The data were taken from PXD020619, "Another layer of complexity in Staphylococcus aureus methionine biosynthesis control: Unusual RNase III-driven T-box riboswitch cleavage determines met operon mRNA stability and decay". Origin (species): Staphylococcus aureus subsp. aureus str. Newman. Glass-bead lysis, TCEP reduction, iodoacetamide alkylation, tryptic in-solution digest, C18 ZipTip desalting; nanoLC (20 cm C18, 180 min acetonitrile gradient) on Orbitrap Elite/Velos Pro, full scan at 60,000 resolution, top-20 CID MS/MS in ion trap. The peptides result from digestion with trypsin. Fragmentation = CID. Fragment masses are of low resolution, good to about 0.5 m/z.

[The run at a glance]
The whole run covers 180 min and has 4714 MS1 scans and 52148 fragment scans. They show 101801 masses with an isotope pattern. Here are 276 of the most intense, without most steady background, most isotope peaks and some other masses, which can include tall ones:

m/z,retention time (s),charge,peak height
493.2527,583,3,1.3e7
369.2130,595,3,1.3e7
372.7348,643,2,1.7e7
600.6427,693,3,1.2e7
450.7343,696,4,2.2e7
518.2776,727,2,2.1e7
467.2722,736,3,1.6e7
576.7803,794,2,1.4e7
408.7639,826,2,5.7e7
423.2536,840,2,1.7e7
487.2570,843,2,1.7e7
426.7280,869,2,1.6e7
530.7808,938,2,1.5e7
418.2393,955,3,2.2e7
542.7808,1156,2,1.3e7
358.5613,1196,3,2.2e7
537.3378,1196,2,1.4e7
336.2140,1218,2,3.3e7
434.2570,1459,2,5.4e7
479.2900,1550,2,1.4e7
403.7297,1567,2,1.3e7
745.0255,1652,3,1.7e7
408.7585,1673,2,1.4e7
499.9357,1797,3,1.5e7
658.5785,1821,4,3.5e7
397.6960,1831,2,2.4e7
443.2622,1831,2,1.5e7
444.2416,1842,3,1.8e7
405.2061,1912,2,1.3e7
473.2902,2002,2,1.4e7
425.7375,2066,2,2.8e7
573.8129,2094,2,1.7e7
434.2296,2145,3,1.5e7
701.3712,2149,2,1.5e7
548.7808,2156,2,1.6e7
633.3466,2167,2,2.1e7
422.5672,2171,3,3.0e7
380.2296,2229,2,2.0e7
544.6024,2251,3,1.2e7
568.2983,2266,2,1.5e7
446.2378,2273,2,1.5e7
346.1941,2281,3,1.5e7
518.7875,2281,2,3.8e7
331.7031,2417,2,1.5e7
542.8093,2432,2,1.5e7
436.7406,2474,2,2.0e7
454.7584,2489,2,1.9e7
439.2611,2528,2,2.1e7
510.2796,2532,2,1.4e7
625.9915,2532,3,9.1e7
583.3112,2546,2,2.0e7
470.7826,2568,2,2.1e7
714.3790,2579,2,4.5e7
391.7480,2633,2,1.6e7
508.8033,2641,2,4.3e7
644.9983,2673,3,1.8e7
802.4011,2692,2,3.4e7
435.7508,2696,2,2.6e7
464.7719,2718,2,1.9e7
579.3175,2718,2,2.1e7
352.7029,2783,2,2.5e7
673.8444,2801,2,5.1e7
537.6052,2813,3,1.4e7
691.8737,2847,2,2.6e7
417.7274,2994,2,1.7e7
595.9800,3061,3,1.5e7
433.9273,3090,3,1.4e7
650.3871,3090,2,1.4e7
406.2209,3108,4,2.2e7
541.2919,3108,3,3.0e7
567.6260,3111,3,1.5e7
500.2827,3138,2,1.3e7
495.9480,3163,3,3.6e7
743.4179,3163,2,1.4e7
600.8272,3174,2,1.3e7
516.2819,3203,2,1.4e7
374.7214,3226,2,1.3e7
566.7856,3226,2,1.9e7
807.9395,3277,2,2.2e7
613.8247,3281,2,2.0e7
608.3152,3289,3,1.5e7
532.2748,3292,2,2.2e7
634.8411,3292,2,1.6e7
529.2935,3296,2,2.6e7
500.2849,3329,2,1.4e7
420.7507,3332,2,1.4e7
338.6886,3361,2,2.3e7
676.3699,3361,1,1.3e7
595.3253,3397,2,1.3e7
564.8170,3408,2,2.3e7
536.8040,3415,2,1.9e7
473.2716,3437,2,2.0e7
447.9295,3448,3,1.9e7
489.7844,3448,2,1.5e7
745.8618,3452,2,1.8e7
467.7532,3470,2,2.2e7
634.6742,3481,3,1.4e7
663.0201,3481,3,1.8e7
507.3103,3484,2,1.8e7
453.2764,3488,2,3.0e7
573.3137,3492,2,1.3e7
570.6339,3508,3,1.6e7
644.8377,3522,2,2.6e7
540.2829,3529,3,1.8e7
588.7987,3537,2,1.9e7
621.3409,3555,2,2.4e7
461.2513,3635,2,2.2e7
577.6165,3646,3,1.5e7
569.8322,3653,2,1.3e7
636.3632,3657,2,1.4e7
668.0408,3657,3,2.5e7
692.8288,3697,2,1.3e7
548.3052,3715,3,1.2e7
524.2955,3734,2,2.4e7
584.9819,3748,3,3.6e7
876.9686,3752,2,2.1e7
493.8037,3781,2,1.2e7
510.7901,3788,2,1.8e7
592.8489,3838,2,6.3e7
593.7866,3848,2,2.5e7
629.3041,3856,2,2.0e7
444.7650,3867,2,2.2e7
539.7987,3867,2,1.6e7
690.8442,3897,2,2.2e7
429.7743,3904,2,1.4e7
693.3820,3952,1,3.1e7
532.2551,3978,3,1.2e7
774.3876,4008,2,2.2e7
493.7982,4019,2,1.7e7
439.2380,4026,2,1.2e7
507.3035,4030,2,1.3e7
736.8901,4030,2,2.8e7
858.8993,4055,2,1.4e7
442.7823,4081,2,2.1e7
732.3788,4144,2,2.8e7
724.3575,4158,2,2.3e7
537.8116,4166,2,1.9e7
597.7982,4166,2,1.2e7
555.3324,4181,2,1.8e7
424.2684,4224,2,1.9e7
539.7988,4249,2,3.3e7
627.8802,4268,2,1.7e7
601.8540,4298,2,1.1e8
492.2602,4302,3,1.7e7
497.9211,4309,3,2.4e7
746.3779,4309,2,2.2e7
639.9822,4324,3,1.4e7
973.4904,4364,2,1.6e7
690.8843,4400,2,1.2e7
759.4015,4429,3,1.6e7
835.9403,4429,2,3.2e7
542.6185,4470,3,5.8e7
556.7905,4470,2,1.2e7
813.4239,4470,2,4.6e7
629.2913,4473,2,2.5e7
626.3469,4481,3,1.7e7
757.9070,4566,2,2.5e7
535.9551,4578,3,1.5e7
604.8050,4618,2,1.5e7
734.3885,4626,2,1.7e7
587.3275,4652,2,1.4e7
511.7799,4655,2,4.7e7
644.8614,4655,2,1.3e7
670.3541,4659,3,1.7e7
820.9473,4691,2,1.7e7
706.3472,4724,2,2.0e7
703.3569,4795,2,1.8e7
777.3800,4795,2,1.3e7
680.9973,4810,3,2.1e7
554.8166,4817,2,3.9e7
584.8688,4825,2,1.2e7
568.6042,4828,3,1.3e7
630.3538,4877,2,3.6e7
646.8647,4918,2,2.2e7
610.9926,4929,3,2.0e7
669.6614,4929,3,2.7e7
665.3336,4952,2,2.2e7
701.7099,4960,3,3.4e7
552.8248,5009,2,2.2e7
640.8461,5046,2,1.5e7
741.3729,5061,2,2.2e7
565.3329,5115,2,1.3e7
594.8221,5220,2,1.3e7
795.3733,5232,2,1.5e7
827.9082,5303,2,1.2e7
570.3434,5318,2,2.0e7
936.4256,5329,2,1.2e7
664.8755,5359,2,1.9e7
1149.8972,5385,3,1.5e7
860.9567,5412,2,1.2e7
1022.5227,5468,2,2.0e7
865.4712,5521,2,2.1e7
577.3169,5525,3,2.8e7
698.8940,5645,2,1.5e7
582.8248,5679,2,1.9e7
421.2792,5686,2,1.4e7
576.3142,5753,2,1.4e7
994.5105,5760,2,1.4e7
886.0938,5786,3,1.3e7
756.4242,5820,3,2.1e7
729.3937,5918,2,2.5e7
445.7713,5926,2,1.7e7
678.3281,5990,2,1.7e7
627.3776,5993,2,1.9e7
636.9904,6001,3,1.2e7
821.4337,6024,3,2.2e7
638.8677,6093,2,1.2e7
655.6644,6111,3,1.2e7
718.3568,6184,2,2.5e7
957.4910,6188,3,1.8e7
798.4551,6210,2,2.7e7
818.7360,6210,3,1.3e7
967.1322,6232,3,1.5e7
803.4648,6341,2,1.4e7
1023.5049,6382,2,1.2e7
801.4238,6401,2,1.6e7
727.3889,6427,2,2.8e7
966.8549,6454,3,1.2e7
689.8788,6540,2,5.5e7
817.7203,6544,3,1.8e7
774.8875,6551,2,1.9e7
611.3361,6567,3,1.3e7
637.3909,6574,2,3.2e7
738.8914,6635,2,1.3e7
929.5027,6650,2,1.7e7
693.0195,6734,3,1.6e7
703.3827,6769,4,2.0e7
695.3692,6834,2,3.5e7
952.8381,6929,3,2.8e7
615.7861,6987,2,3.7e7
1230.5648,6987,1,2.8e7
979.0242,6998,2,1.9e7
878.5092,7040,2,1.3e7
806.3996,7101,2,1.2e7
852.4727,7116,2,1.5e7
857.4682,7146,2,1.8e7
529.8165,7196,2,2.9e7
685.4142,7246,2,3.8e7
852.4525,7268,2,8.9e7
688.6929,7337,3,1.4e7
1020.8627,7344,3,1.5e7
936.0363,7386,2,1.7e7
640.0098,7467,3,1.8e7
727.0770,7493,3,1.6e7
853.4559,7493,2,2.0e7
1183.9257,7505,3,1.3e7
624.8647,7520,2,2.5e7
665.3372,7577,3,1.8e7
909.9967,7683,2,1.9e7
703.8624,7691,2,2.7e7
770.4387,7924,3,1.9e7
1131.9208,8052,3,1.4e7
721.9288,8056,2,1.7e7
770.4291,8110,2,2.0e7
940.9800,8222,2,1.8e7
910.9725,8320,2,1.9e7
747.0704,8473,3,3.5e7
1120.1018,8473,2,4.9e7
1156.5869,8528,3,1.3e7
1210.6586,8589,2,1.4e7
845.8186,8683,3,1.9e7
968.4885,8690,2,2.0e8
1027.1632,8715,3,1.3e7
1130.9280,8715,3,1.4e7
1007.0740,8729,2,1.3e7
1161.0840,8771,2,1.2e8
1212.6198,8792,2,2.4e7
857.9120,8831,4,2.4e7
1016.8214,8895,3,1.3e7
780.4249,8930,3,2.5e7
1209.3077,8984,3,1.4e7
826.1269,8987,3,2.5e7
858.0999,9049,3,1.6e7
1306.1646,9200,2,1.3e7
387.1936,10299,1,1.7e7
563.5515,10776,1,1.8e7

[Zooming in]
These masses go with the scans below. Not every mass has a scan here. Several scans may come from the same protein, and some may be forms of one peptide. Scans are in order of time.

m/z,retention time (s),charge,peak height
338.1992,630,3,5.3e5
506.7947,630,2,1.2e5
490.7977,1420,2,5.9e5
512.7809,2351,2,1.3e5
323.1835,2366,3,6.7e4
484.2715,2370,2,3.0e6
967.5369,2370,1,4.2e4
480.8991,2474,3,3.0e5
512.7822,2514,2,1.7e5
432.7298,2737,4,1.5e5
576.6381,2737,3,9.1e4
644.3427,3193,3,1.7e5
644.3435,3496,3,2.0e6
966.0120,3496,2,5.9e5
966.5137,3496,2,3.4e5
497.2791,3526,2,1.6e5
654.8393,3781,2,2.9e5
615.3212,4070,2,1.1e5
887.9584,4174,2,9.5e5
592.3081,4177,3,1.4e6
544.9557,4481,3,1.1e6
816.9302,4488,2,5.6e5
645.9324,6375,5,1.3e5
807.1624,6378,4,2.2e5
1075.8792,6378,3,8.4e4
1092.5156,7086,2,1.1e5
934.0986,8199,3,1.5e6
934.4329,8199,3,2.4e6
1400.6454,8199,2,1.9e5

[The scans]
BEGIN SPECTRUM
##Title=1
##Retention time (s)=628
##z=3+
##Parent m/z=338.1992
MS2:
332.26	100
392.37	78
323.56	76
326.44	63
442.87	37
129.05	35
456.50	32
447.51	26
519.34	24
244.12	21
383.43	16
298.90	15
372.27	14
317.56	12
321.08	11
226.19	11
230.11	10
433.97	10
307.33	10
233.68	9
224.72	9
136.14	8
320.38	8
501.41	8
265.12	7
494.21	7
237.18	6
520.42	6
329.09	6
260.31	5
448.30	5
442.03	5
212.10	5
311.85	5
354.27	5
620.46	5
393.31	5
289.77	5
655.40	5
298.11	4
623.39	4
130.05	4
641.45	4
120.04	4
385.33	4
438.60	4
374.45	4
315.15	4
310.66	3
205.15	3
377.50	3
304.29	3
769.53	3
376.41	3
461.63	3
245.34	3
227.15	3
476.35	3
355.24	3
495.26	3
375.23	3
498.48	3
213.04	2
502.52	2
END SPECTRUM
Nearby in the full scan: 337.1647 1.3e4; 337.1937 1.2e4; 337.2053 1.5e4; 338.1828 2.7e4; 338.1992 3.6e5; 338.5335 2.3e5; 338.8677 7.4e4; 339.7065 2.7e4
Best hit: TKYTFKPK (0.99)
Source protein: UPF0637 protein NWMN_0972 (NWMN_0972, A6QFW2) (or a close relative)
Fragment assignments: imm. F 120.04, y(1)-H2O 129.05, imm. Y 136.14, b(2)-H2O 212.10, y(2)-H2O 226.19, b(2) 230.11, y(2) 244.12, y(4)++ 260.31, y(5)++ 310.66, b(5)++ 321.08, prec-H2O+++ 332.26, y(3) 372.27, y(6)-H2O++ 383.43, b(6)++ 385.33, y(6)++ 392.37, b(7)++ 433.97, y(7)-H2O++ 447.51, y(7)++ 456.50, b(4) 494.21, b(4) isotope 495.26, y(4) 519.34, y(4) isotope 520.42, y(5) 620.46, b(5) 641.45, b(6) 769.53

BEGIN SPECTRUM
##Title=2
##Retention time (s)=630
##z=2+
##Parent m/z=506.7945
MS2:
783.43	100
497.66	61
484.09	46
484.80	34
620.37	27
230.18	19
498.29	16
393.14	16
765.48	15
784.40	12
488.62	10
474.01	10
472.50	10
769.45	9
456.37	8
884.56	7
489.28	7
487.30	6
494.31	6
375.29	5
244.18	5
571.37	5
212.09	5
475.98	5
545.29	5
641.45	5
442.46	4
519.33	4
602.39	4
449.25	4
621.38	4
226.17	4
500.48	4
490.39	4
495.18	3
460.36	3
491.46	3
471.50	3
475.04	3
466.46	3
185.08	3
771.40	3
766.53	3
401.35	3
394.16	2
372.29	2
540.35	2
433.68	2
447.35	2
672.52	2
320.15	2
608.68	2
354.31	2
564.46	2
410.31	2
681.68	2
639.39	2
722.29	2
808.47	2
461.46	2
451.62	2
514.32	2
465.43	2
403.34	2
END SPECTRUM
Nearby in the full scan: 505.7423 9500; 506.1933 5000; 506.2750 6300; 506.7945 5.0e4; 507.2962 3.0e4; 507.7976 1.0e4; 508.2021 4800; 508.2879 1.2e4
Same neutral mass as scan 1, at another charge and at about the same time. The peaks in common include scan 1's b(4), b(5), b(6), y(2), y(3), y(4), y(5) and y(7)++.
Best hit: TKYTFKPK (0.99)
Source protein: UPF0637 protein NWMN_0972 (NWMN_0972, A6QFW2) (or a close relative)
Fragment assignments: b(2)-H2O 212.09, y(2)-H2O 226.17, b(2) 230.18, y(2) 244.18, y(3)-H2O 354.31, y(3) 372.29, b(3)-H2O 375.29, b(3) 393.14, b(3) isotope 394.16, y(7)++ 456.37, b(4) 494.31, prec-H2O++ 497.66, y(4) 519.33, y(5)-H2O 602.39, y(5) 620.37, y(5) isotope 621.38, b(5) 641.45, y(6)-H2O 765.48, y(6)-H2O isotope 766.53, b(6) 769.45, y(6) 783.43, y(6) isotope 784.40

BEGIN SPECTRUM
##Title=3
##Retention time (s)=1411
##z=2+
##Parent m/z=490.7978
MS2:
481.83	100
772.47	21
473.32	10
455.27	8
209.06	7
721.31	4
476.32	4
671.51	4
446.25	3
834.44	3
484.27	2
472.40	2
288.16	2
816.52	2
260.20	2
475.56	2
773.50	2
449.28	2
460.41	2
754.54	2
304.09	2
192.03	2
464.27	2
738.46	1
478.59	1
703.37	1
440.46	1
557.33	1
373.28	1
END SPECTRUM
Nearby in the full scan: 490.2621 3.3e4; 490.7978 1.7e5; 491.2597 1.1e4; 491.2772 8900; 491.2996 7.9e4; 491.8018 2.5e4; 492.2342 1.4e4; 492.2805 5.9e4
Best hit: AHTNIALIK (0.99)
Source protein: diphosphomevalonate decarboxylase (mvaD, A0A0H3K6I2)
Fragment assignments: b(2) 209.06, y(2) 260.20, y(3) 373.28, y(8)-H2O++ 446.25, y(8)++ 455.27, prec-H2O++ 481.83, y(6) 671.51, b(7) 721.31, y(7) 772.47, y(7) isotope 773.50, b(8) 834.44

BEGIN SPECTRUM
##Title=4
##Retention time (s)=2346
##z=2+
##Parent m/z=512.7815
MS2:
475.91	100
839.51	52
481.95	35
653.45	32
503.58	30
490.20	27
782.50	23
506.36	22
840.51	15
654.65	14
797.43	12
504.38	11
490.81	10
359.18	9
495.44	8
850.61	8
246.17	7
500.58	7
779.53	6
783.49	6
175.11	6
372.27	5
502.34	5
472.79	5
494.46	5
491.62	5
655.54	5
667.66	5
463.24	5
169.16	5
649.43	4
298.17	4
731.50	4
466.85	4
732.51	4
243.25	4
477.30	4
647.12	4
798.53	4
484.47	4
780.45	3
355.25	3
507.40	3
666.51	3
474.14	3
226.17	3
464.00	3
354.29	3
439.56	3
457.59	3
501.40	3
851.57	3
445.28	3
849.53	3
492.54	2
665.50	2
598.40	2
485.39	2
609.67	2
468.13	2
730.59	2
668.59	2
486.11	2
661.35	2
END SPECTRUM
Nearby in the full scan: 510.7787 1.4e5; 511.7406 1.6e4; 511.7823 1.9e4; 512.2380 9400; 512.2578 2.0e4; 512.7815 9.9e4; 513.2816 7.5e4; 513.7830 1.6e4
Best hit: [Carbamidomethyl]-KGEFFIAR (0.75); alternatively K[Carbamidomethyl]GEFFIAR (0.15)
Localization is not certain.
Source protein: UPF0637 protein NWMN_0972 (NWMN_0972, A6QFW2) (or a close relative)
Fragment assignments under the best match: y(1) 175.11, b(2)-NH3 226.17, b(2) 243.25, y(2) 246.17, b(3)-H2O 354.29, b(3)-NH3 355.25, y(3) 359.18, b(3) 372.27, b(4)-NH3 502.34, prec-H2O++ 503.58, y(4) 506.36, y(4) isotope 507.40, b(5)-NH3 649.43, y(5) 653.45, b(5) 666.51, b(6) 779.53, b(6) isotope 780.45, y(6) 782.50, y(6) isotope 783.49, y(7) 839.51, y(7) isotope 840.51, b(7) 850.61, b(7) isotope 851.57

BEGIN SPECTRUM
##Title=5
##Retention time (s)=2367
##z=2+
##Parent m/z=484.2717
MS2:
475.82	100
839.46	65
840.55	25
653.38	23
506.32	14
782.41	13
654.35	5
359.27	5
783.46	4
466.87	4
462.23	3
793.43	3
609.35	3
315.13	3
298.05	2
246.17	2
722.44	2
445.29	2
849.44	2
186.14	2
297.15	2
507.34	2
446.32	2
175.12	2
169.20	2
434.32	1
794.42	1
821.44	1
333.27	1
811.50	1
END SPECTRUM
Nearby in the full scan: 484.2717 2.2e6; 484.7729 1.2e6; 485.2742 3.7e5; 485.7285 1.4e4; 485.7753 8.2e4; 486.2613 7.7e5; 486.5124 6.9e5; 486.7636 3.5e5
Best hit: KGEFFIAR (0.99)
Source protein: UPF0637 protein NWMN_0972 (NWMN_0972, A6QFW2) (or a close relative)
Fragment assignments: b(2)-NH3 169.20, y(1) 175.12, b(2) 186.14, y(2) 246.17, b(3)-H2O 297.15, b(3)-NH3 298.05, b(3) 315.13, y(3) 359.27, b(4)-NH3 445.29, b(4) 462.23, y(4) 506.32, y(4) isotope 507.34, b(5) 609.35, y(5) 653.38, y(5) isotope 654.35, b(6) 722.44, y(6) 782.41, y(6) isotope 783.46, b(7) 793.43, b(7) isotope 794.42, y(7)-H2O 821.44, y(7) 839.46, y(7) isotope 840.55

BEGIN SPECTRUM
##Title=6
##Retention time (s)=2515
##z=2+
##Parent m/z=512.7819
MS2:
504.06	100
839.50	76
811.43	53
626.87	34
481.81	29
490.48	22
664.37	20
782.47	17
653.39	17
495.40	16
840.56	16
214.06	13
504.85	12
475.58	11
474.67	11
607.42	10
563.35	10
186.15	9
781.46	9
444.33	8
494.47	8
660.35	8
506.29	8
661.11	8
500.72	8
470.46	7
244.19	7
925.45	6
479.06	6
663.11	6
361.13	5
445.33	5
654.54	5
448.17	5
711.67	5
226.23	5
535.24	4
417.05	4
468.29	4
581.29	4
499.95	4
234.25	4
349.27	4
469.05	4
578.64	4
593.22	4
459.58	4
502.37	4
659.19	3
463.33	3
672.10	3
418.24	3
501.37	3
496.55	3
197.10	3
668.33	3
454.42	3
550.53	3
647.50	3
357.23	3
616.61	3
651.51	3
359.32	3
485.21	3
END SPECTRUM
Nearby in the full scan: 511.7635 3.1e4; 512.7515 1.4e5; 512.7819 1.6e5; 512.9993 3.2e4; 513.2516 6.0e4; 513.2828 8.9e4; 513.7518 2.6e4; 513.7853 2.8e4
Relative to scan 5, this peptide measures about 57.02 Da heavier. Shared peaks include that scan's y(3), y(4), y(5), y(6) and y(7).
Best hit: K[Carbamidomethyl]GEFFIAR (0.50); alternatively [Carbamidomethyl]-KGEFFIAR (0.40)
Localization is not certain.
Source protein: UPF0637 protein NWMN_0972 (NWMN_0972, A6QFW2) (or a close relative)
Fragment assignments under the best match: b(2)-NH3 226.23, y(3) 359.32, b(4)-H2O 501.37, b(4)-NH3 502.37, prec-H2O++ 504.06, y(4) 506.29, y(5) 653.39, y(5) isotope 654.54, y(6) 782.47, y(7) 839.50, y(7) isotope 840.56

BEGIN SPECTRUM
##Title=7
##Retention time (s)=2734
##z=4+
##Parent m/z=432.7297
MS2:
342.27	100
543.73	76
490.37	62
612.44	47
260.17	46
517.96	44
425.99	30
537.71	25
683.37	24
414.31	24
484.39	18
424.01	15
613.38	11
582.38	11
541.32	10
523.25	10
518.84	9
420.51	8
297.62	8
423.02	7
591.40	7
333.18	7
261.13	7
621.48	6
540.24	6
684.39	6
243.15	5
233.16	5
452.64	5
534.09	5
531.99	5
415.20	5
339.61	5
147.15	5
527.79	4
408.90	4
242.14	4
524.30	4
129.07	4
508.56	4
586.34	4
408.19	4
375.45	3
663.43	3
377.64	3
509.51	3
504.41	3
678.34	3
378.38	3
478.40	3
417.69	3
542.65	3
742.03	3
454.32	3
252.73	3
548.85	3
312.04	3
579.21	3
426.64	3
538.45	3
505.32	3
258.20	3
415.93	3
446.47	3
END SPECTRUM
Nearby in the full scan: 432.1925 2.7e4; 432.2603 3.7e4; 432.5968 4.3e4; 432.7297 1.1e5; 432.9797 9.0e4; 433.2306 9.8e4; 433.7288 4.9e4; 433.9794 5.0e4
Best hit: VC[Carbamidomethyl]LDHMKPDKPFIK (0.98)
Source protein: UPF0637 protein NWMN_0972 (NWMN_0972, A6QFW2) (or a close relative)
Fragment assignments: y(1) 147.15, y(2) or b(2) 260.17, y(12)-H2O+++ or b(12)-H2O+++ 484.39, b(12)+++ or y(12)+++ 490.37, y(4) 504.41, y(13)+++ 543.73

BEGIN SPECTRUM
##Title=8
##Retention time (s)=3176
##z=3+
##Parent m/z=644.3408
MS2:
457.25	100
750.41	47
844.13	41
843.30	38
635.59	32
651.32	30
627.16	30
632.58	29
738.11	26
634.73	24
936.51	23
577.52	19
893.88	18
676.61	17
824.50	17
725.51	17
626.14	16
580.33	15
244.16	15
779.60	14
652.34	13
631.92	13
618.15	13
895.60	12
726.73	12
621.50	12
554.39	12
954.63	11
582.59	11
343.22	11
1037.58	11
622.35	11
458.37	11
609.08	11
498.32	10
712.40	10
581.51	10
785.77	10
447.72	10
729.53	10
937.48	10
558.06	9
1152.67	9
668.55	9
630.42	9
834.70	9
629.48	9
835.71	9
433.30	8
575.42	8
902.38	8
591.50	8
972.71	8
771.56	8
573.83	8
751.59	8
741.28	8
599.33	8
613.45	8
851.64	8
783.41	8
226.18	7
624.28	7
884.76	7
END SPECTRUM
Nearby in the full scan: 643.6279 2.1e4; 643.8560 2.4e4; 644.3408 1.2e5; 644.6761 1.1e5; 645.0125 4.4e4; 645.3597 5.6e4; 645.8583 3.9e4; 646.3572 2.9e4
Best hit: RSVNPPKDTWVAFATNK (0.99)
Source protein: UPF0637 protein NWMN_0972 (NWMN_0972, A6QFW2)
Fragment assignments: b(2)-H2O 226.18, b(2) 244.16, b(3) 343.22, y(4) 433.30, b(8)++ 447.72, b(4) 457.25, b(4) isotope 458.37, b(9)++ 498.32, b(5) 554.39, y(5) 580.33, b(10)++ 591.50, b(11)-H2O++ or y(11)-H2O++ 631.92, y(6) or b(6) 651.32, b(12)++ 676.61, y(13)++ 738.11, y(7) 750.41, y(7) isotope 751.59, b(7) 779.60, y(15)++ 844.13, y(8) 936.51, y(8) isotope 937.48, y(9) 1037.58, y(10) 1152.67

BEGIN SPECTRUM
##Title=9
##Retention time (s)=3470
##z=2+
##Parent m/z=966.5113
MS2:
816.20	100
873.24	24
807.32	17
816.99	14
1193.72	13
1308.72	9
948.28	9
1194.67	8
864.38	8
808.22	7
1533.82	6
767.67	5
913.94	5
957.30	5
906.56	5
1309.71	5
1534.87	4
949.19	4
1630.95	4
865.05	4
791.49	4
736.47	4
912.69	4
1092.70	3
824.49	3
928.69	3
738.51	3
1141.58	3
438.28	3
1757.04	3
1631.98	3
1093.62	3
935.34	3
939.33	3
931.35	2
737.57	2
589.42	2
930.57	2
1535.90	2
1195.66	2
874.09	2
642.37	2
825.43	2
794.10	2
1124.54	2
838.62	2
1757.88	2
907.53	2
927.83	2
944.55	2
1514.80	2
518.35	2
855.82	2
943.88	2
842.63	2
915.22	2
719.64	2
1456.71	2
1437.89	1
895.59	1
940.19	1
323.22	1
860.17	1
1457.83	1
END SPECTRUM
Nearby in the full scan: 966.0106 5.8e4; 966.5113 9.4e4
Best hit: SVNPPKDTWVAFATNKR selected as M+1 (0.99)
Source protein: UPF0637 protein NWMN_0972 (NWMN_0972, A6QFW2)
Fragment assignments: y(4) 518.35, y(5) 589.42, y(6) 736.47, b(7) 738.51, y(13)++ 767.67, y(7) or y(14)-H2O++ 807.32, y(14)++ 816.20, y(15)++ 873.24, y(8) 906.56, y(8) isotope 907.53, y(9) 1092.70, y(9) isotope 1093.62, b(10) 1124.54, y(10) 1193.72, y(10) isotope 1194.67, b(11) 1195.66, y(11) 1308.72, y(11) isotope 1309.71, b(14) 1514.80, y(13) 1533.82, y(13) isotope 1534.87, y(14) 1630.95, y(14) isotope 1631.98, b(16) 1757.04, b(16) isotope 1757.88

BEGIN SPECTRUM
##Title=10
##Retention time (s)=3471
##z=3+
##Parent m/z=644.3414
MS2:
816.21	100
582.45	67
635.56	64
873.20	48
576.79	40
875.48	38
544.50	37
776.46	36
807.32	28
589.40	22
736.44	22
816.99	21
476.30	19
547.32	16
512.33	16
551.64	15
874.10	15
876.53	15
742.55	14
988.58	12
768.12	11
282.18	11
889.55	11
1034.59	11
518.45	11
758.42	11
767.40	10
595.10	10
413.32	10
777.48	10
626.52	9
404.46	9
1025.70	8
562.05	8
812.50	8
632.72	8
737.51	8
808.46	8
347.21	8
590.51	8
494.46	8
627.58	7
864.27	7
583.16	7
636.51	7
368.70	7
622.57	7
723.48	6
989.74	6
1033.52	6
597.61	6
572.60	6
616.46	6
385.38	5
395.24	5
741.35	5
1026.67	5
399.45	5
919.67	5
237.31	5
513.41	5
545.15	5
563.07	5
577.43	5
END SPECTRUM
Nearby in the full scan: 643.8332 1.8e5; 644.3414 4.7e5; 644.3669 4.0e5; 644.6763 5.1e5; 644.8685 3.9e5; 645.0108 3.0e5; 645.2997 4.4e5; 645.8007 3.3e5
Best hit: SVNPPKDTWVAFATNKR (0.99)
Source protein: UPF0637 protein NWMN_0972 (NWMN_0972, A6QFW2)
Fragment assignments: y(6)++ 368.70, y(7)++ 404.46, y(13)+++ 512.33, y(4) 518.45, y(14)+++ 544.50, y(15)+++ 582.45, y(5) 589.40, y(5) isotope 590.51, y(10)++ 597.61, y(6) 736.44, y(6) isotope 737.51, y(13)++ 767.40, y(14)++ 816.21, y(15)++ 873.20, y(8)-NH3 889.55, b(9) 1025.70, b(9) isotope 1026.67

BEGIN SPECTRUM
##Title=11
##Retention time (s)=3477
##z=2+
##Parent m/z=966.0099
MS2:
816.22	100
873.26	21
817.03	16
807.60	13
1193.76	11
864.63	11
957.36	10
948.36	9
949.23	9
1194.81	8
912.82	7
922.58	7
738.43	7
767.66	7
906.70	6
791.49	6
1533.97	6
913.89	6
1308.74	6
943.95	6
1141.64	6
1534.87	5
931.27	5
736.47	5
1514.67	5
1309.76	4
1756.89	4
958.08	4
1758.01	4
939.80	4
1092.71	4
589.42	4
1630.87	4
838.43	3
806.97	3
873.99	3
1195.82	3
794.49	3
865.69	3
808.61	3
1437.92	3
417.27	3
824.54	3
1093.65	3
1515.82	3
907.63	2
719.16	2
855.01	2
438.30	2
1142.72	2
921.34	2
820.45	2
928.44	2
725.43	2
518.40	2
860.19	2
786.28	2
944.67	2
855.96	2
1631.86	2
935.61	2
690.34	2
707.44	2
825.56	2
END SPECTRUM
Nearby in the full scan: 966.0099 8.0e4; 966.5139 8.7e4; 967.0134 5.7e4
The same neutral mass as scan 10, at another charge and at about the same time. The peaks in common include scan 10's y(4), y(5), y(6), y(13)++, y(14)++ and y(15)++.
Best hit: SVNPPKDTWVAFATNKR (0.99)
Source protein: UPF0637 protein NWMN_0972 (NWMN_0972, A6QFW2)
Fragment assignments: y(3) 417.27, y(4) 518.40, y(5) 589.42, y(12)++ 719.16, y(6) 736.47, b(7) 738.43, y(13)++ 767.66, y(7) 807.60, y(7) isotope 808.61, y(14)++ 816.22, y(15)++ 873.26, y(8) 906.70, y(8) isotope 907.63, y(16)++ 922.58, prec-H2O++ 957.36, y(9) 1092.71, y(9) isotope 1093.65, y(10) 1193.76, y(10) isotope 1194.81, y(11) 1308.74, y(11) isotope 1309.76, b(14) 1514.67, y(13) 1533.97, y(13) isotope 1534.87, y(14) 1630.87, y(14) isotope 1631.86, b(16) 1756.89, b(16) isotope 1758.01

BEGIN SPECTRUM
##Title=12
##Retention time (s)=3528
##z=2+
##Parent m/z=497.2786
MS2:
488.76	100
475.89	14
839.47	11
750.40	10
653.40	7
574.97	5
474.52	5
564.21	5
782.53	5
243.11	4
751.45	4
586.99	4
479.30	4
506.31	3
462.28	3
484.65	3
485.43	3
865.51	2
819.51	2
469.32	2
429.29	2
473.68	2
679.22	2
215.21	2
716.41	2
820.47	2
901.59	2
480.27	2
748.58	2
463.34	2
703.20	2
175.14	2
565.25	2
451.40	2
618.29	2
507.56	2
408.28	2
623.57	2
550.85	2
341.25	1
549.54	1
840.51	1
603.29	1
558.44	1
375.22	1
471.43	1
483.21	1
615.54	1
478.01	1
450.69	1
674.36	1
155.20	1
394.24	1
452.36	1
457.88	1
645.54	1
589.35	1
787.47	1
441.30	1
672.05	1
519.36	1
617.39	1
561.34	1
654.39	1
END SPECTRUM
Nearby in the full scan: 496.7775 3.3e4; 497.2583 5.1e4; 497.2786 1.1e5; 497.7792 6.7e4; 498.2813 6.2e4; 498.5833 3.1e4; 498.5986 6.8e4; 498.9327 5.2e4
Compared with scan 5, this peptide measures about 26.01 Da heavier. Recurring here: that scan's y(4), y(5), y(6) and y(7). Shifted by that mass: scan 5's b(7) to 819.51.
Best hit: [Delta:H(2)C(2)]-KGEFFIAR (0.80)
Source protein: UPF0637 protein NWMN_0972 (NWMN_0972, A6QFW2) (or a close relative), if the peptide is right
Fragment assignments: prec-H2O++ 488.76, y(4) 506.31, y(5) 653.40, y(5) isotope 654.39, y(6) 782.53, b(7) 819.51, y(7) 839.47, y(7) isotope 840.51

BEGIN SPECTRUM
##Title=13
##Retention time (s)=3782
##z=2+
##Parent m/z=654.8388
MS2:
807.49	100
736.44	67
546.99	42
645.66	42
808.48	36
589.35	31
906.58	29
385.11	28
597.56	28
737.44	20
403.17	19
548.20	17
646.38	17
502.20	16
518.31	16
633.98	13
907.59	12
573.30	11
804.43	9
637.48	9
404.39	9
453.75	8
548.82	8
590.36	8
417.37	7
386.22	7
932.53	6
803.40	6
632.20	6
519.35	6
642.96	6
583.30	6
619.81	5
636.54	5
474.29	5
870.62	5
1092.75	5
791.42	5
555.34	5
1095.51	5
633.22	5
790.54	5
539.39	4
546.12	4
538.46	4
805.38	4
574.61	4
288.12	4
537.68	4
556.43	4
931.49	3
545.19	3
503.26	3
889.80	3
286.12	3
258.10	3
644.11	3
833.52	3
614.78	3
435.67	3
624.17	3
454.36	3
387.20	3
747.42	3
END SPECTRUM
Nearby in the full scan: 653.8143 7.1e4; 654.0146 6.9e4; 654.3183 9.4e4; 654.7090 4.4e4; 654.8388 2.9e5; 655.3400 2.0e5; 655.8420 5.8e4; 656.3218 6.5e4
Against scan 10, the neutral mass is about 622.34 Da lighter. Shared peaks include that scan's y(4), y(5), y(6) and y(10)++. Shifted by that mass: that scan's b(9) to 403.17 (b(3) here).
Best hit: DTWVAFATNKR (0.99)
Source protein: UPF0637 protein NWMN_0972 (NWMN_0972, A6QFW2)
Fragment assignments: b(3)-H2O 385.11, b(3)-H2O isotope 386.22, b(3) 403.17, y(3) 417.37, y(8)++ 453.75, a(4) 474.29, b(4) 502.20, b(4) isotope 503.26, y(4) 518.31, y(4) isotope 519.35, y(9)++ 546.99, b(5)-H2O 555.34, b(5) 573.30, y(5) 589.35, y(5) isotope 590.36, y(10)++ 597.56, prec-H2O++ 645.66, y(6) 736.44, y(6) isotope 737.44, y(7)-NH3 790.54, b(7) 791.42, y(7) 807.49, y(7) isotope 808.48, y(8) 906.58, y(8) isotope 907.59, y(9) 1092.75

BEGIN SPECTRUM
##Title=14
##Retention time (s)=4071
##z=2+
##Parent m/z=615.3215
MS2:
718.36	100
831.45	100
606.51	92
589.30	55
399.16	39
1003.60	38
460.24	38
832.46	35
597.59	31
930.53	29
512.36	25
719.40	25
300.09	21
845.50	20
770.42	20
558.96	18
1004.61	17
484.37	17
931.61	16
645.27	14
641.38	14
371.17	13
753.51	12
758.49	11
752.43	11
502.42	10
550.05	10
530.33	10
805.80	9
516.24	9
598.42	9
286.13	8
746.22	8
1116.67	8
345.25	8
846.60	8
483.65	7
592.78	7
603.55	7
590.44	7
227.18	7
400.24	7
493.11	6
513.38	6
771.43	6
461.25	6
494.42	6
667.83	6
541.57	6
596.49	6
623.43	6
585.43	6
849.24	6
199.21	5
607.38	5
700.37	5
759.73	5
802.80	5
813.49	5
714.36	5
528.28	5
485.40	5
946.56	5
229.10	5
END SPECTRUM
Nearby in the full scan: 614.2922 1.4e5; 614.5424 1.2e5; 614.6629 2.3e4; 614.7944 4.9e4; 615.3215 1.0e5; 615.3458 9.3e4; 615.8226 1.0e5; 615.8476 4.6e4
Best hit: LGEVIEEN[Deamidated]GLR (0.98)
Source protein: diphosphomevalonate decarboxylase (mvaD, A0A0H3K6I2)
Fragment assignments: y(5)-H2O++ 286.13, b(3) 300.09, y(3) 345.25, a(4) 371.17, b(4) 399.16, b(4) isotope 400.24, y(4) 460.24, y(4) isotope 461.25, a(5) 484.37, b(5)-H2O 494.42, b(5) 512.36, b(5) isotope 513.38, y(9)++ 530.33, y(10)++ 558.96, y(5) 589.30, y(5) isotope 590.44, prec-H2O++ 606.51, b(6)-H2O 623.43, b(6) 641.38, y(6)-H2O 700.37, y(6) 718.36, y(6) isotope 719.40, b(7)-H2O 752.43, b(7) 770.42, b(7) isotope 771.43, y(7)-H2O 813.49, y(7) 831.45, y(7) isotope 832.46, y(8) 930.53, y(8) isotope 931.61, y(10) 1116.67

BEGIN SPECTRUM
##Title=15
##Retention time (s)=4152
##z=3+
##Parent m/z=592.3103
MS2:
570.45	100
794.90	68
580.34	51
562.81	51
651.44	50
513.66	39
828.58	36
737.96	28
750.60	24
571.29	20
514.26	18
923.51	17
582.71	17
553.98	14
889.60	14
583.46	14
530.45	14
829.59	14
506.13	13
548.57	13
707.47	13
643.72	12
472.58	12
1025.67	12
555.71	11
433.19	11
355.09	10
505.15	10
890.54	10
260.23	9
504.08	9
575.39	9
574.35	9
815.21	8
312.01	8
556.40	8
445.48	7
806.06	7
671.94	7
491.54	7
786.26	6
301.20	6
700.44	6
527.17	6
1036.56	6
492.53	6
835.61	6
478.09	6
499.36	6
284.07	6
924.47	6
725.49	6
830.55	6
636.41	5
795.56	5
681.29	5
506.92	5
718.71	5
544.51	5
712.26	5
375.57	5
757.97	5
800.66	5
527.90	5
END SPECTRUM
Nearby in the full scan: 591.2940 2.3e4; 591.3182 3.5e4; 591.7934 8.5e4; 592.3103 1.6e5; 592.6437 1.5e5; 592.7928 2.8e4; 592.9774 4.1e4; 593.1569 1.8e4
Against scan 8, the neutral mass is about 156.09 Da lighter. Shared peaks include that scan's y(4), y(5), y(7) and y(13)++. Moved by the same mass, divided by the ion's charge: scan 8's b(4) to 301.20 (b(3) here), b(10)++ to 513.66 (b(9)++ here).
Best hit: SVNPPKDTWVAFATNK (0.99)
Source protein: UPF0637 protein NWMN_0972 (NWMN_0972, A6QFW2)
Fragment assignments: b(3) 301.20, y(4) 433.19, b(9)++ 513.66, y(14)+++ 530.45, b(10)-H2O++ 553.98, b(10)++ 562.81, y(5) 580.34, y(6) 651.44, b(12)++ 671.94, b(13)++ 707.47, y(13)++ 737.96, y(7) 750.60, b(14)++ 757.97, y(14)++ 794.90, b(15)++ 815.21, b(9) 1025.67

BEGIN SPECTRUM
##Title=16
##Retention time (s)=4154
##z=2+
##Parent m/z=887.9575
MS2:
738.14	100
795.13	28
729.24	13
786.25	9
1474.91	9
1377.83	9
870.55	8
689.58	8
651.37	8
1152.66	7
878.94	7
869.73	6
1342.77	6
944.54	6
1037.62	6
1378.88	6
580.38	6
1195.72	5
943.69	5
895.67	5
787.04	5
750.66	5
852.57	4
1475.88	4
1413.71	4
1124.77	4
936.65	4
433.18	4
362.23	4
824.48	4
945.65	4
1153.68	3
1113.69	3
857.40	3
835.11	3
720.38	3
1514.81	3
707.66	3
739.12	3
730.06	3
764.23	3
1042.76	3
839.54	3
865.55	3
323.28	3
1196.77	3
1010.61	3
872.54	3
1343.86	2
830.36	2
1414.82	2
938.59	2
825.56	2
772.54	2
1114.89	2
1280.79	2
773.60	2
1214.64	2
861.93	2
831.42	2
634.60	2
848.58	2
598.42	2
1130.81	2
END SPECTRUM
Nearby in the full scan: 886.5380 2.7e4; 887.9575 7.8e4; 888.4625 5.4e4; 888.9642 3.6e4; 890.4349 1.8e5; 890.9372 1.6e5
Same neutral mass as scan 15, at another charge and at about the same time. The peaks in common include that scan's y(4), y(5), y(6), y(13)++ and y(14)++.
Best hit: SVNPPKDTWVAFATNK (0.99)
Source protein: UPF0637 protein NWMN_0972 (NWMN_0972, A6QFW2)
Fragment assignments: y(3) 362.23, y(4) 433.18, y(5) 580.38, y(6) 651.37, y(12)++ 689.58, b(7)-H2O 720.38, y(13)-H2O++ 729.24, y(13)++ 738.14, y(14)-H2O++ 786.25, y(14)++ 795.13, b(8) 839.54, y(8) 936.65, y(9) 1037.62, b(10) 1124.77, y(10) 1152.66, y(10) isotope 1153.68, b(11) 1195.72, b(11) isotope 1196.77, y(11) 1280.79, b(12) 1342.77, b(12) isotope 1343.86, y(12) 1377.83, y(12) isotope 1378.88, b(13) 1413.71, b(13) isotope 1414.82, y(13) 1474.91, y(13) isotope 1475.88, b(14) 1514.81

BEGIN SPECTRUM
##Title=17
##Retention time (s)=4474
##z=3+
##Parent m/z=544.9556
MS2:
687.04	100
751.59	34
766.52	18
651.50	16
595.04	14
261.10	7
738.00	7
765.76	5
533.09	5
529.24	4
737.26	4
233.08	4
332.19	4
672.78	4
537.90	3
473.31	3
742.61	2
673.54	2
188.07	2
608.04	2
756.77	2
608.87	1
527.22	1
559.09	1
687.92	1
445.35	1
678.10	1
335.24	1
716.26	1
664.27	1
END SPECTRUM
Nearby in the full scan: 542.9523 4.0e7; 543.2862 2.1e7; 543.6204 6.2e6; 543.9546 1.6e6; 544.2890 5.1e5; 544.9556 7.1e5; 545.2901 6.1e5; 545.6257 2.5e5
Best hit: MEALNEYIRPQLR (0.99)
Source protein: UPF0637 protein NWMN_0972 (NWMN_0972, A6QFW2)
Fragment assignments: a(2) 233.08, b(2) 261.10, b(3) 332.19, y(7)++ 473.31, y(8)++ 537.90, y(9)++ 595.04, y(10)++ 651.50, y(11)++ 687.04, y(12)++ 751.59

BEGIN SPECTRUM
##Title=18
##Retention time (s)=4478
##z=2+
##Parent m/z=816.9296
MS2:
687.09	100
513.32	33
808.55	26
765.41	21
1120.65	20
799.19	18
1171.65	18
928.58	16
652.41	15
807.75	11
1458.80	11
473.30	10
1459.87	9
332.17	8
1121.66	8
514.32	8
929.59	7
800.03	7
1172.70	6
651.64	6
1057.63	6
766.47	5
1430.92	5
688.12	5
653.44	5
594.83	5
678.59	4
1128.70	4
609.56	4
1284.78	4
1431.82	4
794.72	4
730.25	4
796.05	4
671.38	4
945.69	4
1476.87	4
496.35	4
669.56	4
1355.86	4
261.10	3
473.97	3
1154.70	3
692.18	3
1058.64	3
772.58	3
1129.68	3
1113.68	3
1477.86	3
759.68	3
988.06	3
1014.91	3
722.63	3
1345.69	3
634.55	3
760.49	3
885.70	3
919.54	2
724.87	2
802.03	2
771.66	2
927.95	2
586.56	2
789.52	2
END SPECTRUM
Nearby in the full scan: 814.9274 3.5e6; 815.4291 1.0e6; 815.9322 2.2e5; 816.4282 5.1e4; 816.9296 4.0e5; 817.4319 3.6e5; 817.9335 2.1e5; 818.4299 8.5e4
Same neutral mass as scan 17, at another charge and at about the same time. Recurring here: that scan's b(2), b(3), y(7)++, y(9)++ and y(11)++.
Best hit: MEALNEYIRPQLR (0.99)
Source protein: UPF0637 protein NWMN_0972 (NWMN_0972, A6QFW2)
Fragment assignments: b(2) 261.10, b(3) 332.17, y(7)++ 473.30, y(4)-NH3 496.35, y(4) 513.32, y(4) isotope 514.32, y(9)++ 594.83, y(5)-NH3 652.41, y(5)-NH3 isotope 653.44, y(5) 669.56, b(6)-NH3 671.38, y(11)++ 687.09, prec-H2O++ 807.75, y(7)-NH3 928.58, y(7)-NH3 isotope 929.59, y(7) 945.69, y(8)-NH3 1057.63, y(8)-NH3 isotope 1058.64, b(9) 1120.65, b(9) isotope 1121.66, y(9)-NH3 1171.65, y(9)-NH3 isotope 1172.70, y(10)-NH3 1284.78, b(11) 1345.69, y(11)-NH3 1355.86, b(12) 1458.80, b(12) isotope 1459.87

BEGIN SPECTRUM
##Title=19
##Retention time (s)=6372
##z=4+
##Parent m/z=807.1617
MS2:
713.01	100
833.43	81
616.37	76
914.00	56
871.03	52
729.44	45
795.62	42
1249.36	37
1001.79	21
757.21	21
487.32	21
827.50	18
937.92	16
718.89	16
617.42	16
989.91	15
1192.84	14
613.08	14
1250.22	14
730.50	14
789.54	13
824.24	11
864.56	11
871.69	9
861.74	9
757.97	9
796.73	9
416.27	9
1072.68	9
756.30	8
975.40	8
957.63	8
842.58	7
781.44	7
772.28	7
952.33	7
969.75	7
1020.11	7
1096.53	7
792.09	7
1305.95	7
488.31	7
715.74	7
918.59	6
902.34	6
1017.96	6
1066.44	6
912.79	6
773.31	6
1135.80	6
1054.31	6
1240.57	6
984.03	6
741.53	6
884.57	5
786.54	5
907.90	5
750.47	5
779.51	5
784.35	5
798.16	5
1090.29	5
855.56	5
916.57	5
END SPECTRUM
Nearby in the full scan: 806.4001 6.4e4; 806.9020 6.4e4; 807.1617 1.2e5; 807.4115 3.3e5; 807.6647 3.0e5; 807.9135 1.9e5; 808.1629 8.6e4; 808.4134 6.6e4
Best hit: VC[Carbamidomethyl]LDHMKPDKPFIKDLTDDDLIEAIQR (0.99)
Source protein: UPF0637 protein NWMN_0972 (NWMN_0972, A6QFW2)
Fragment assignments: y(3) 416.27, y(4) 487.32, b(10)++ 613.08, y(5) 616.37, y(5) isotope 617.42, b(18)+++ 718.89, y(6) 729.44, y(6) isotope 730.50, b(6) 756.30, b(19)+++ 757.21, b(20)+++ 795.62, y(21)+++ 824.24, b(21)+++ 833.43, y(7) 842.58, b(14)++ 855.56, b(22)+++ 871.03, b(7) 884.57, b(23)+++ 914.00, y(8) 957.63, b(25)+++ 975.40, y(25)+++ 989.91, y(17)++ 1001.79, b(17)++ 1020.11, y(9) 1072.68, b(9) 1096.53, b(20)++ 1192.84, b(21)++ 1249.36, b(22)++ 1305.95

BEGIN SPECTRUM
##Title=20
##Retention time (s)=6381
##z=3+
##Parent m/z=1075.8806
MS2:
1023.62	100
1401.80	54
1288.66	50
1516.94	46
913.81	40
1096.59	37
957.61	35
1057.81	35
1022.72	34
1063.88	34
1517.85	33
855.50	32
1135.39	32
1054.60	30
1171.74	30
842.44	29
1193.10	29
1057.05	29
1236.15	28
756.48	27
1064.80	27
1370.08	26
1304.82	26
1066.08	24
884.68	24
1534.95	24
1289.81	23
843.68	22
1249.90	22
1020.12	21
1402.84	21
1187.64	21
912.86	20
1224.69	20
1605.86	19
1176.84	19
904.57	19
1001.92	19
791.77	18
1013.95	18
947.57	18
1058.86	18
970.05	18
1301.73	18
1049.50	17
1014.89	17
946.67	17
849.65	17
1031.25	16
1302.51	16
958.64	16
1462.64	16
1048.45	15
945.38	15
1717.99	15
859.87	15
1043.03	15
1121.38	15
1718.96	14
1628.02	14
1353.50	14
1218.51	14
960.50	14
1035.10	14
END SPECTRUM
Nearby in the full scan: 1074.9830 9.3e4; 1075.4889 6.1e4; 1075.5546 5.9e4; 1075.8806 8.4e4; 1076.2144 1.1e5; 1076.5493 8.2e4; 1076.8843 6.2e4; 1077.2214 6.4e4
The same neutral mass as scan 19, in a different charge state and at about the same time. Recurring here: that scan's b(6), b(7), b(9), b(14)++, b(17)++, y(7), y(8) and y(17)++.
Best hit: VC[Carbamidomethyl]LDHMKPDKPFIKDLTDDDLIEAIQR (0.99)
Source protein: UPF0637 protein NWMN_0972 (NWMN_0972, A6QFW2)
Fragment assignments: b(6) 756.48, b(13)++ 791.77, y(7) 842.44, b(14)++ 855.50, b(7) 884.68, y(8) 957.61, y(8) isotope 958.64, y(17)++ 1001.92, b(17)++ 1020.12, b(9) 1096.59, b(19)++ 1135.39, y(20)++ 1171.74, y(10) 1187.64, b(10) 1224.69, y(21)++ 1236.15, y(11) 1288.66, y(11) isotope 1289.81, y(23)++ or b(23)++ 1370.08, y(12) 1401.80, y(12) isotope 1402.84, b(25)++ 1462.64, y(13) 1516.94, y(13) isotope 1517.85

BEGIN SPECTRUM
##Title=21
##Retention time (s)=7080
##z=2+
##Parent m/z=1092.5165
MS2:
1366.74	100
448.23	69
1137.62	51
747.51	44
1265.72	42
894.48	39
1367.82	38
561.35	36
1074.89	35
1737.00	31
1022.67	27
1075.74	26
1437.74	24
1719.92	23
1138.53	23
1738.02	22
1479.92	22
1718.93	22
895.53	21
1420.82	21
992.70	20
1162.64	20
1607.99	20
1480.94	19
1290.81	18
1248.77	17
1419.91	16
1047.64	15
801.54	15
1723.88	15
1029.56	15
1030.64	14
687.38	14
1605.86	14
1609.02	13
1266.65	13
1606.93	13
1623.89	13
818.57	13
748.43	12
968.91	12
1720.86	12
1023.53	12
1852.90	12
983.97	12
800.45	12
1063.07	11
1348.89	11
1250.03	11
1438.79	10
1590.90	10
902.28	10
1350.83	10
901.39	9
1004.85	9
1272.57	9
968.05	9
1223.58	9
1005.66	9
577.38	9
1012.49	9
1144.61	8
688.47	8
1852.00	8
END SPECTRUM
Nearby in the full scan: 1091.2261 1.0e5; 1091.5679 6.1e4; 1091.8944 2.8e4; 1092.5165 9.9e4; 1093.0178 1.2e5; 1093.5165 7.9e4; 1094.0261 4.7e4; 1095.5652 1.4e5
Best hit: VTFNDQLTQDQFWLN[Deamidated]GEK (0.95)
Source protein: diphosphomevalonate decarboxylase (mvaD, A0A0H3K6I2)
Fragment assignments: y(4) 448.23, y(5) 561.35, b(5) 577.38, b(6)-H2O 687.38, y(6) 747.51, y(6) isotope 748.43, b(7)-H2O 800.45, b(7)-NH3 801.54, b(7) 818.57, y(7) 894.48, y(7) isotope 895.53, b(8)-H2O 901.39, y(16)++ 992.70, y(8) 1022.67, y(8) isotope 1023.53, b(9)-H2O 1029.56, b(9) 1047.64, y(9) 1137.62, y(9) isotope 1138.53, b(10)-H2O 1144.61, b(10) 1162.64, y(10)-NH3 1248.77, y(10) 1265.72, y(10) isotope 1266.65, b(11)-H2O 1272.57, b(11) 1290.81, y(11) 1366.74, y(11) isotope 1367.82, b(12)-H2O 1419.91, b(12)-NH3 1420.82, b(12) 1437.74, b(12) isotope 1438.79, y(12) 1479.92, y(12) isotope 1480.94, y(13)-NH3 1590.90, b(13)-H2O 1605.86, b(13)-H2O isotope 1606.93, y(13) 1607.99, y(13) isotope 1609.02, b(13) 1623.89, b(14)-H2O 1718.93, b(14) 1737.00, b(14) isotope 1738.02, b(15) 1852.00

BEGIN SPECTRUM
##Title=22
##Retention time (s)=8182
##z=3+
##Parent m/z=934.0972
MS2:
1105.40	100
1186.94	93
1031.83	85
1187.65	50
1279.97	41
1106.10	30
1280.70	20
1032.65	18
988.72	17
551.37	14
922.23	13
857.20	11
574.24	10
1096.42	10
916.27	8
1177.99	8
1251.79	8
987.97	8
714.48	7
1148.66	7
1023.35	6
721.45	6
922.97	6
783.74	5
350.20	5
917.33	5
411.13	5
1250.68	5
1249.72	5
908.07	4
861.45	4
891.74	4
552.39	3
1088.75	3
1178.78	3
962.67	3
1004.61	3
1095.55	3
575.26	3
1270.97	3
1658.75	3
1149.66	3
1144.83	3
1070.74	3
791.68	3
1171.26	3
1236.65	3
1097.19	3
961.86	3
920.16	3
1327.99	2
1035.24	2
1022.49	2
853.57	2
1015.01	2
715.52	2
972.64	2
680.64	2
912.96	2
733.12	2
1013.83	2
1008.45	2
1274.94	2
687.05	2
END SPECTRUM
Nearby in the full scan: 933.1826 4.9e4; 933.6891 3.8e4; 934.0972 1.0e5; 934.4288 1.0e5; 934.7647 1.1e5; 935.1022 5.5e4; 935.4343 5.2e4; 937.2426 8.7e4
Best hit: ELGEYFSDFFTSQTGETFYPHVAK (0.99)
Source protein: UPF0637 protein NWMN_0972 (NWMN_0972, A6QFW2) (or a close relative)
Fragment assignments: y(5) 551.37, y(5) isotope 552.39, b(5)-H2O 574.24, b(5)-H2O isotope 575.26, y(6) 714.48, y(6) isotope 715.52, b(6)-H2O 721.45, y(13)++ 733.12, y(14)++ 783.74, y(15)++ 857.20, y(7) 861.45, b(16)++ 920.16, y(8) 962.67, y(17)++ 987.97, y(18)++ 1031.83, y(19)-H2O++ or y(19)-NH3++ 1096.42, y(19)++ 1105.40, y(10) 1148.66, y(10) isotope 1149.66, y(20)++ 1186.94, y(11) 1249.72, y(22)++ 1279.97

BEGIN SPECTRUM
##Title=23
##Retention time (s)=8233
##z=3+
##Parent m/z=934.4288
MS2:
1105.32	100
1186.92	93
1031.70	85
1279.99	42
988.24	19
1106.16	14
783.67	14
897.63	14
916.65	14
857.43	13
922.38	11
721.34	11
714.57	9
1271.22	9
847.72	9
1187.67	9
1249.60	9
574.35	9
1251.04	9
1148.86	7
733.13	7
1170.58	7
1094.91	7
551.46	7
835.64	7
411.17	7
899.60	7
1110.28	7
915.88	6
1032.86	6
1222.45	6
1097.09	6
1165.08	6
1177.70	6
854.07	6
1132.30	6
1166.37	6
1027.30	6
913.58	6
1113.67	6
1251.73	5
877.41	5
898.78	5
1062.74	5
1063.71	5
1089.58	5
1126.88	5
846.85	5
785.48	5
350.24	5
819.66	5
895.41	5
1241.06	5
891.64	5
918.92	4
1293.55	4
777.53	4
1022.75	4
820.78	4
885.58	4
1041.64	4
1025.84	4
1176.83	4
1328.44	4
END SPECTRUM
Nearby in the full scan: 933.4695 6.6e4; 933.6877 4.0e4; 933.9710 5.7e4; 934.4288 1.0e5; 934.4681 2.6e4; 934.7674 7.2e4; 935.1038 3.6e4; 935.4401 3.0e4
Against scan 22, the neutral mass is about 0.99 Da heavier. Shared peaks include that scan's y(6), y(10), y(11), y(15)++, y(18)++, y(19)++, y(20)++ and y(22)++.
Best hit: ELGEYFSDFFTSQ[Deamidated]TGETFYPHVAK (0.85)
Source protein: UPF0637 protein NWMN_0972 (NWMN_0972, A6QFW2) (or a close relative)
Fragment assignments: y(5) 551.46, b(5)-H2O 574.35, y(6) 714.57, b(6)-H2O 721.34, y(15)++ 857.43, y(16)-H2O++ or y(16)-NH3++ 922.38, y(18)++ 1031.70, y(19)++ 1105.32, y(10) 1148.86, y(20)++ 1186.92, y(11) 1249.60, y(21)++ 1251.73, y(22)-H2O++ 1271.22, y(22)++ 1279.99

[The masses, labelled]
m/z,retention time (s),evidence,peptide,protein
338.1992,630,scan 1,TKYTFKPK,NWMN_0972 (or a close relative)
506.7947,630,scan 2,TKYTFKPK,NWMN_0972 (or a close relative)
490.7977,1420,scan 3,AHTNIALIK,mvaD
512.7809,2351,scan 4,[Carbamidomethyl]-KGEFFIAR (site uncertain),NWMN_0972 (or a close relative)
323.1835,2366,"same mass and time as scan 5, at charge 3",KGEFFIAR,NWMN_0972 (or a close relative)
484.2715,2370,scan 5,KGEFFIAR,NWMN_0972 (or a close relative)
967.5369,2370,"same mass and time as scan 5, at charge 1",KGEFFIAR,NWMN_0972 (or a close relative)
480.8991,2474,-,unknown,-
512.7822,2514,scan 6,K[Carbamidomethyl]GEFFIAR (site uncertain),NWMN_0972 (or a close relative)
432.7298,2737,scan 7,VC[Carbamidomethyl]LDHMKPDKPFIK,NWMN_0972 (or a close relative)
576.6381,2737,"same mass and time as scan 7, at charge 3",VC[Carbamidomethyl]LDHMKPDKPFIK,NWMN_0972 (or a close relative)
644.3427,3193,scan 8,RSVNPPKDTWVAFATNK,NWMN_0972
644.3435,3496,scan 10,SVNPPKDTWVAFATNKR,NWMN_0972
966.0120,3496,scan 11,SVNPPKDTWVAFATNKR,NWMN_0972
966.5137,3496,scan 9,SVNPPKDTWVAFATNKR selected as M+1,NWMN_0972
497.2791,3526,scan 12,[Delta:H(2)C(2)]-KGEFFIAR (uncertain),"NWMN_0972 (or a close relative), if the peptide is right"
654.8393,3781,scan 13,DTWVAFATNKR,NWMN_0972
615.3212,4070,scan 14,LGEVIEEN[Deamidated]GLR,mvaD
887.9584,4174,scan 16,SVNPPKDTWVAFATNK,NWMN_0972
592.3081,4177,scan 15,SVNPPKDTWVAFATNK,NWMN_0972
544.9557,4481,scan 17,MEALNEYIRPQLR,NWMN_0972
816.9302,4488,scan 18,MEALNEYIRPQLR,NWMN_0972
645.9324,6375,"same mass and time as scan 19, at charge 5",VC[Carbamidomethyl]LDHMKPDKPFIKDLTDDDLIEAIQR,NWMN_0972
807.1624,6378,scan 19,VC[Carbamidomethyl]LDHMKPDKPFIKDLTDDDLIEAIQR,NWMN_0972
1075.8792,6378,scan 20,VC[Carbamidomethyl]LDHMKPDKPFIKDLTDDDLIEAIQR,NWMN_0972
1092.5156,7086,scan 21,VTFNDQLTQDQFWLN[Deamidated]GEK,mvaD
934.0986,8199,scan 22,ELGEYFSDFFTSQTGETFYPHVAK,NWMN_0972 (or a close relative)
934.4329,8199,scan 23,ELGEYFSDFFTSQ[Deamidated]TGETFYPHVAK,NWMN_0972 (or a close relative)
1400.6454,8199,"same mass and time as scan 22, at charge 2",ELGEYFSDFFTSQTGETFYPHVAK,NWMN_0972 (or a close relative)

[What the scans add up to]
- Scans 1, 2, 4, 5, 6, 7, 8, 9, 10, 11, 13, 15, 16, 17, 18, 19, 20, 22 and 23: 10 peptides of UPF0637 protein NWMN_0972 (NWMN_0972, A6QFW2). These scans cover residues 2-9, 23-59, 63-80, 133-159 and 165-172 of its 204 residues. 4 of the peptides could also come from a close relative. Scan 12 may belong here too.
- Scans 3, 14 and 21: 3 peptides of diphosphomevalonate decarboxylase (mvaD, A0A0H3K6I2). These scans cover residues 9-17, 47-64 and 232-242 of its 327 residues.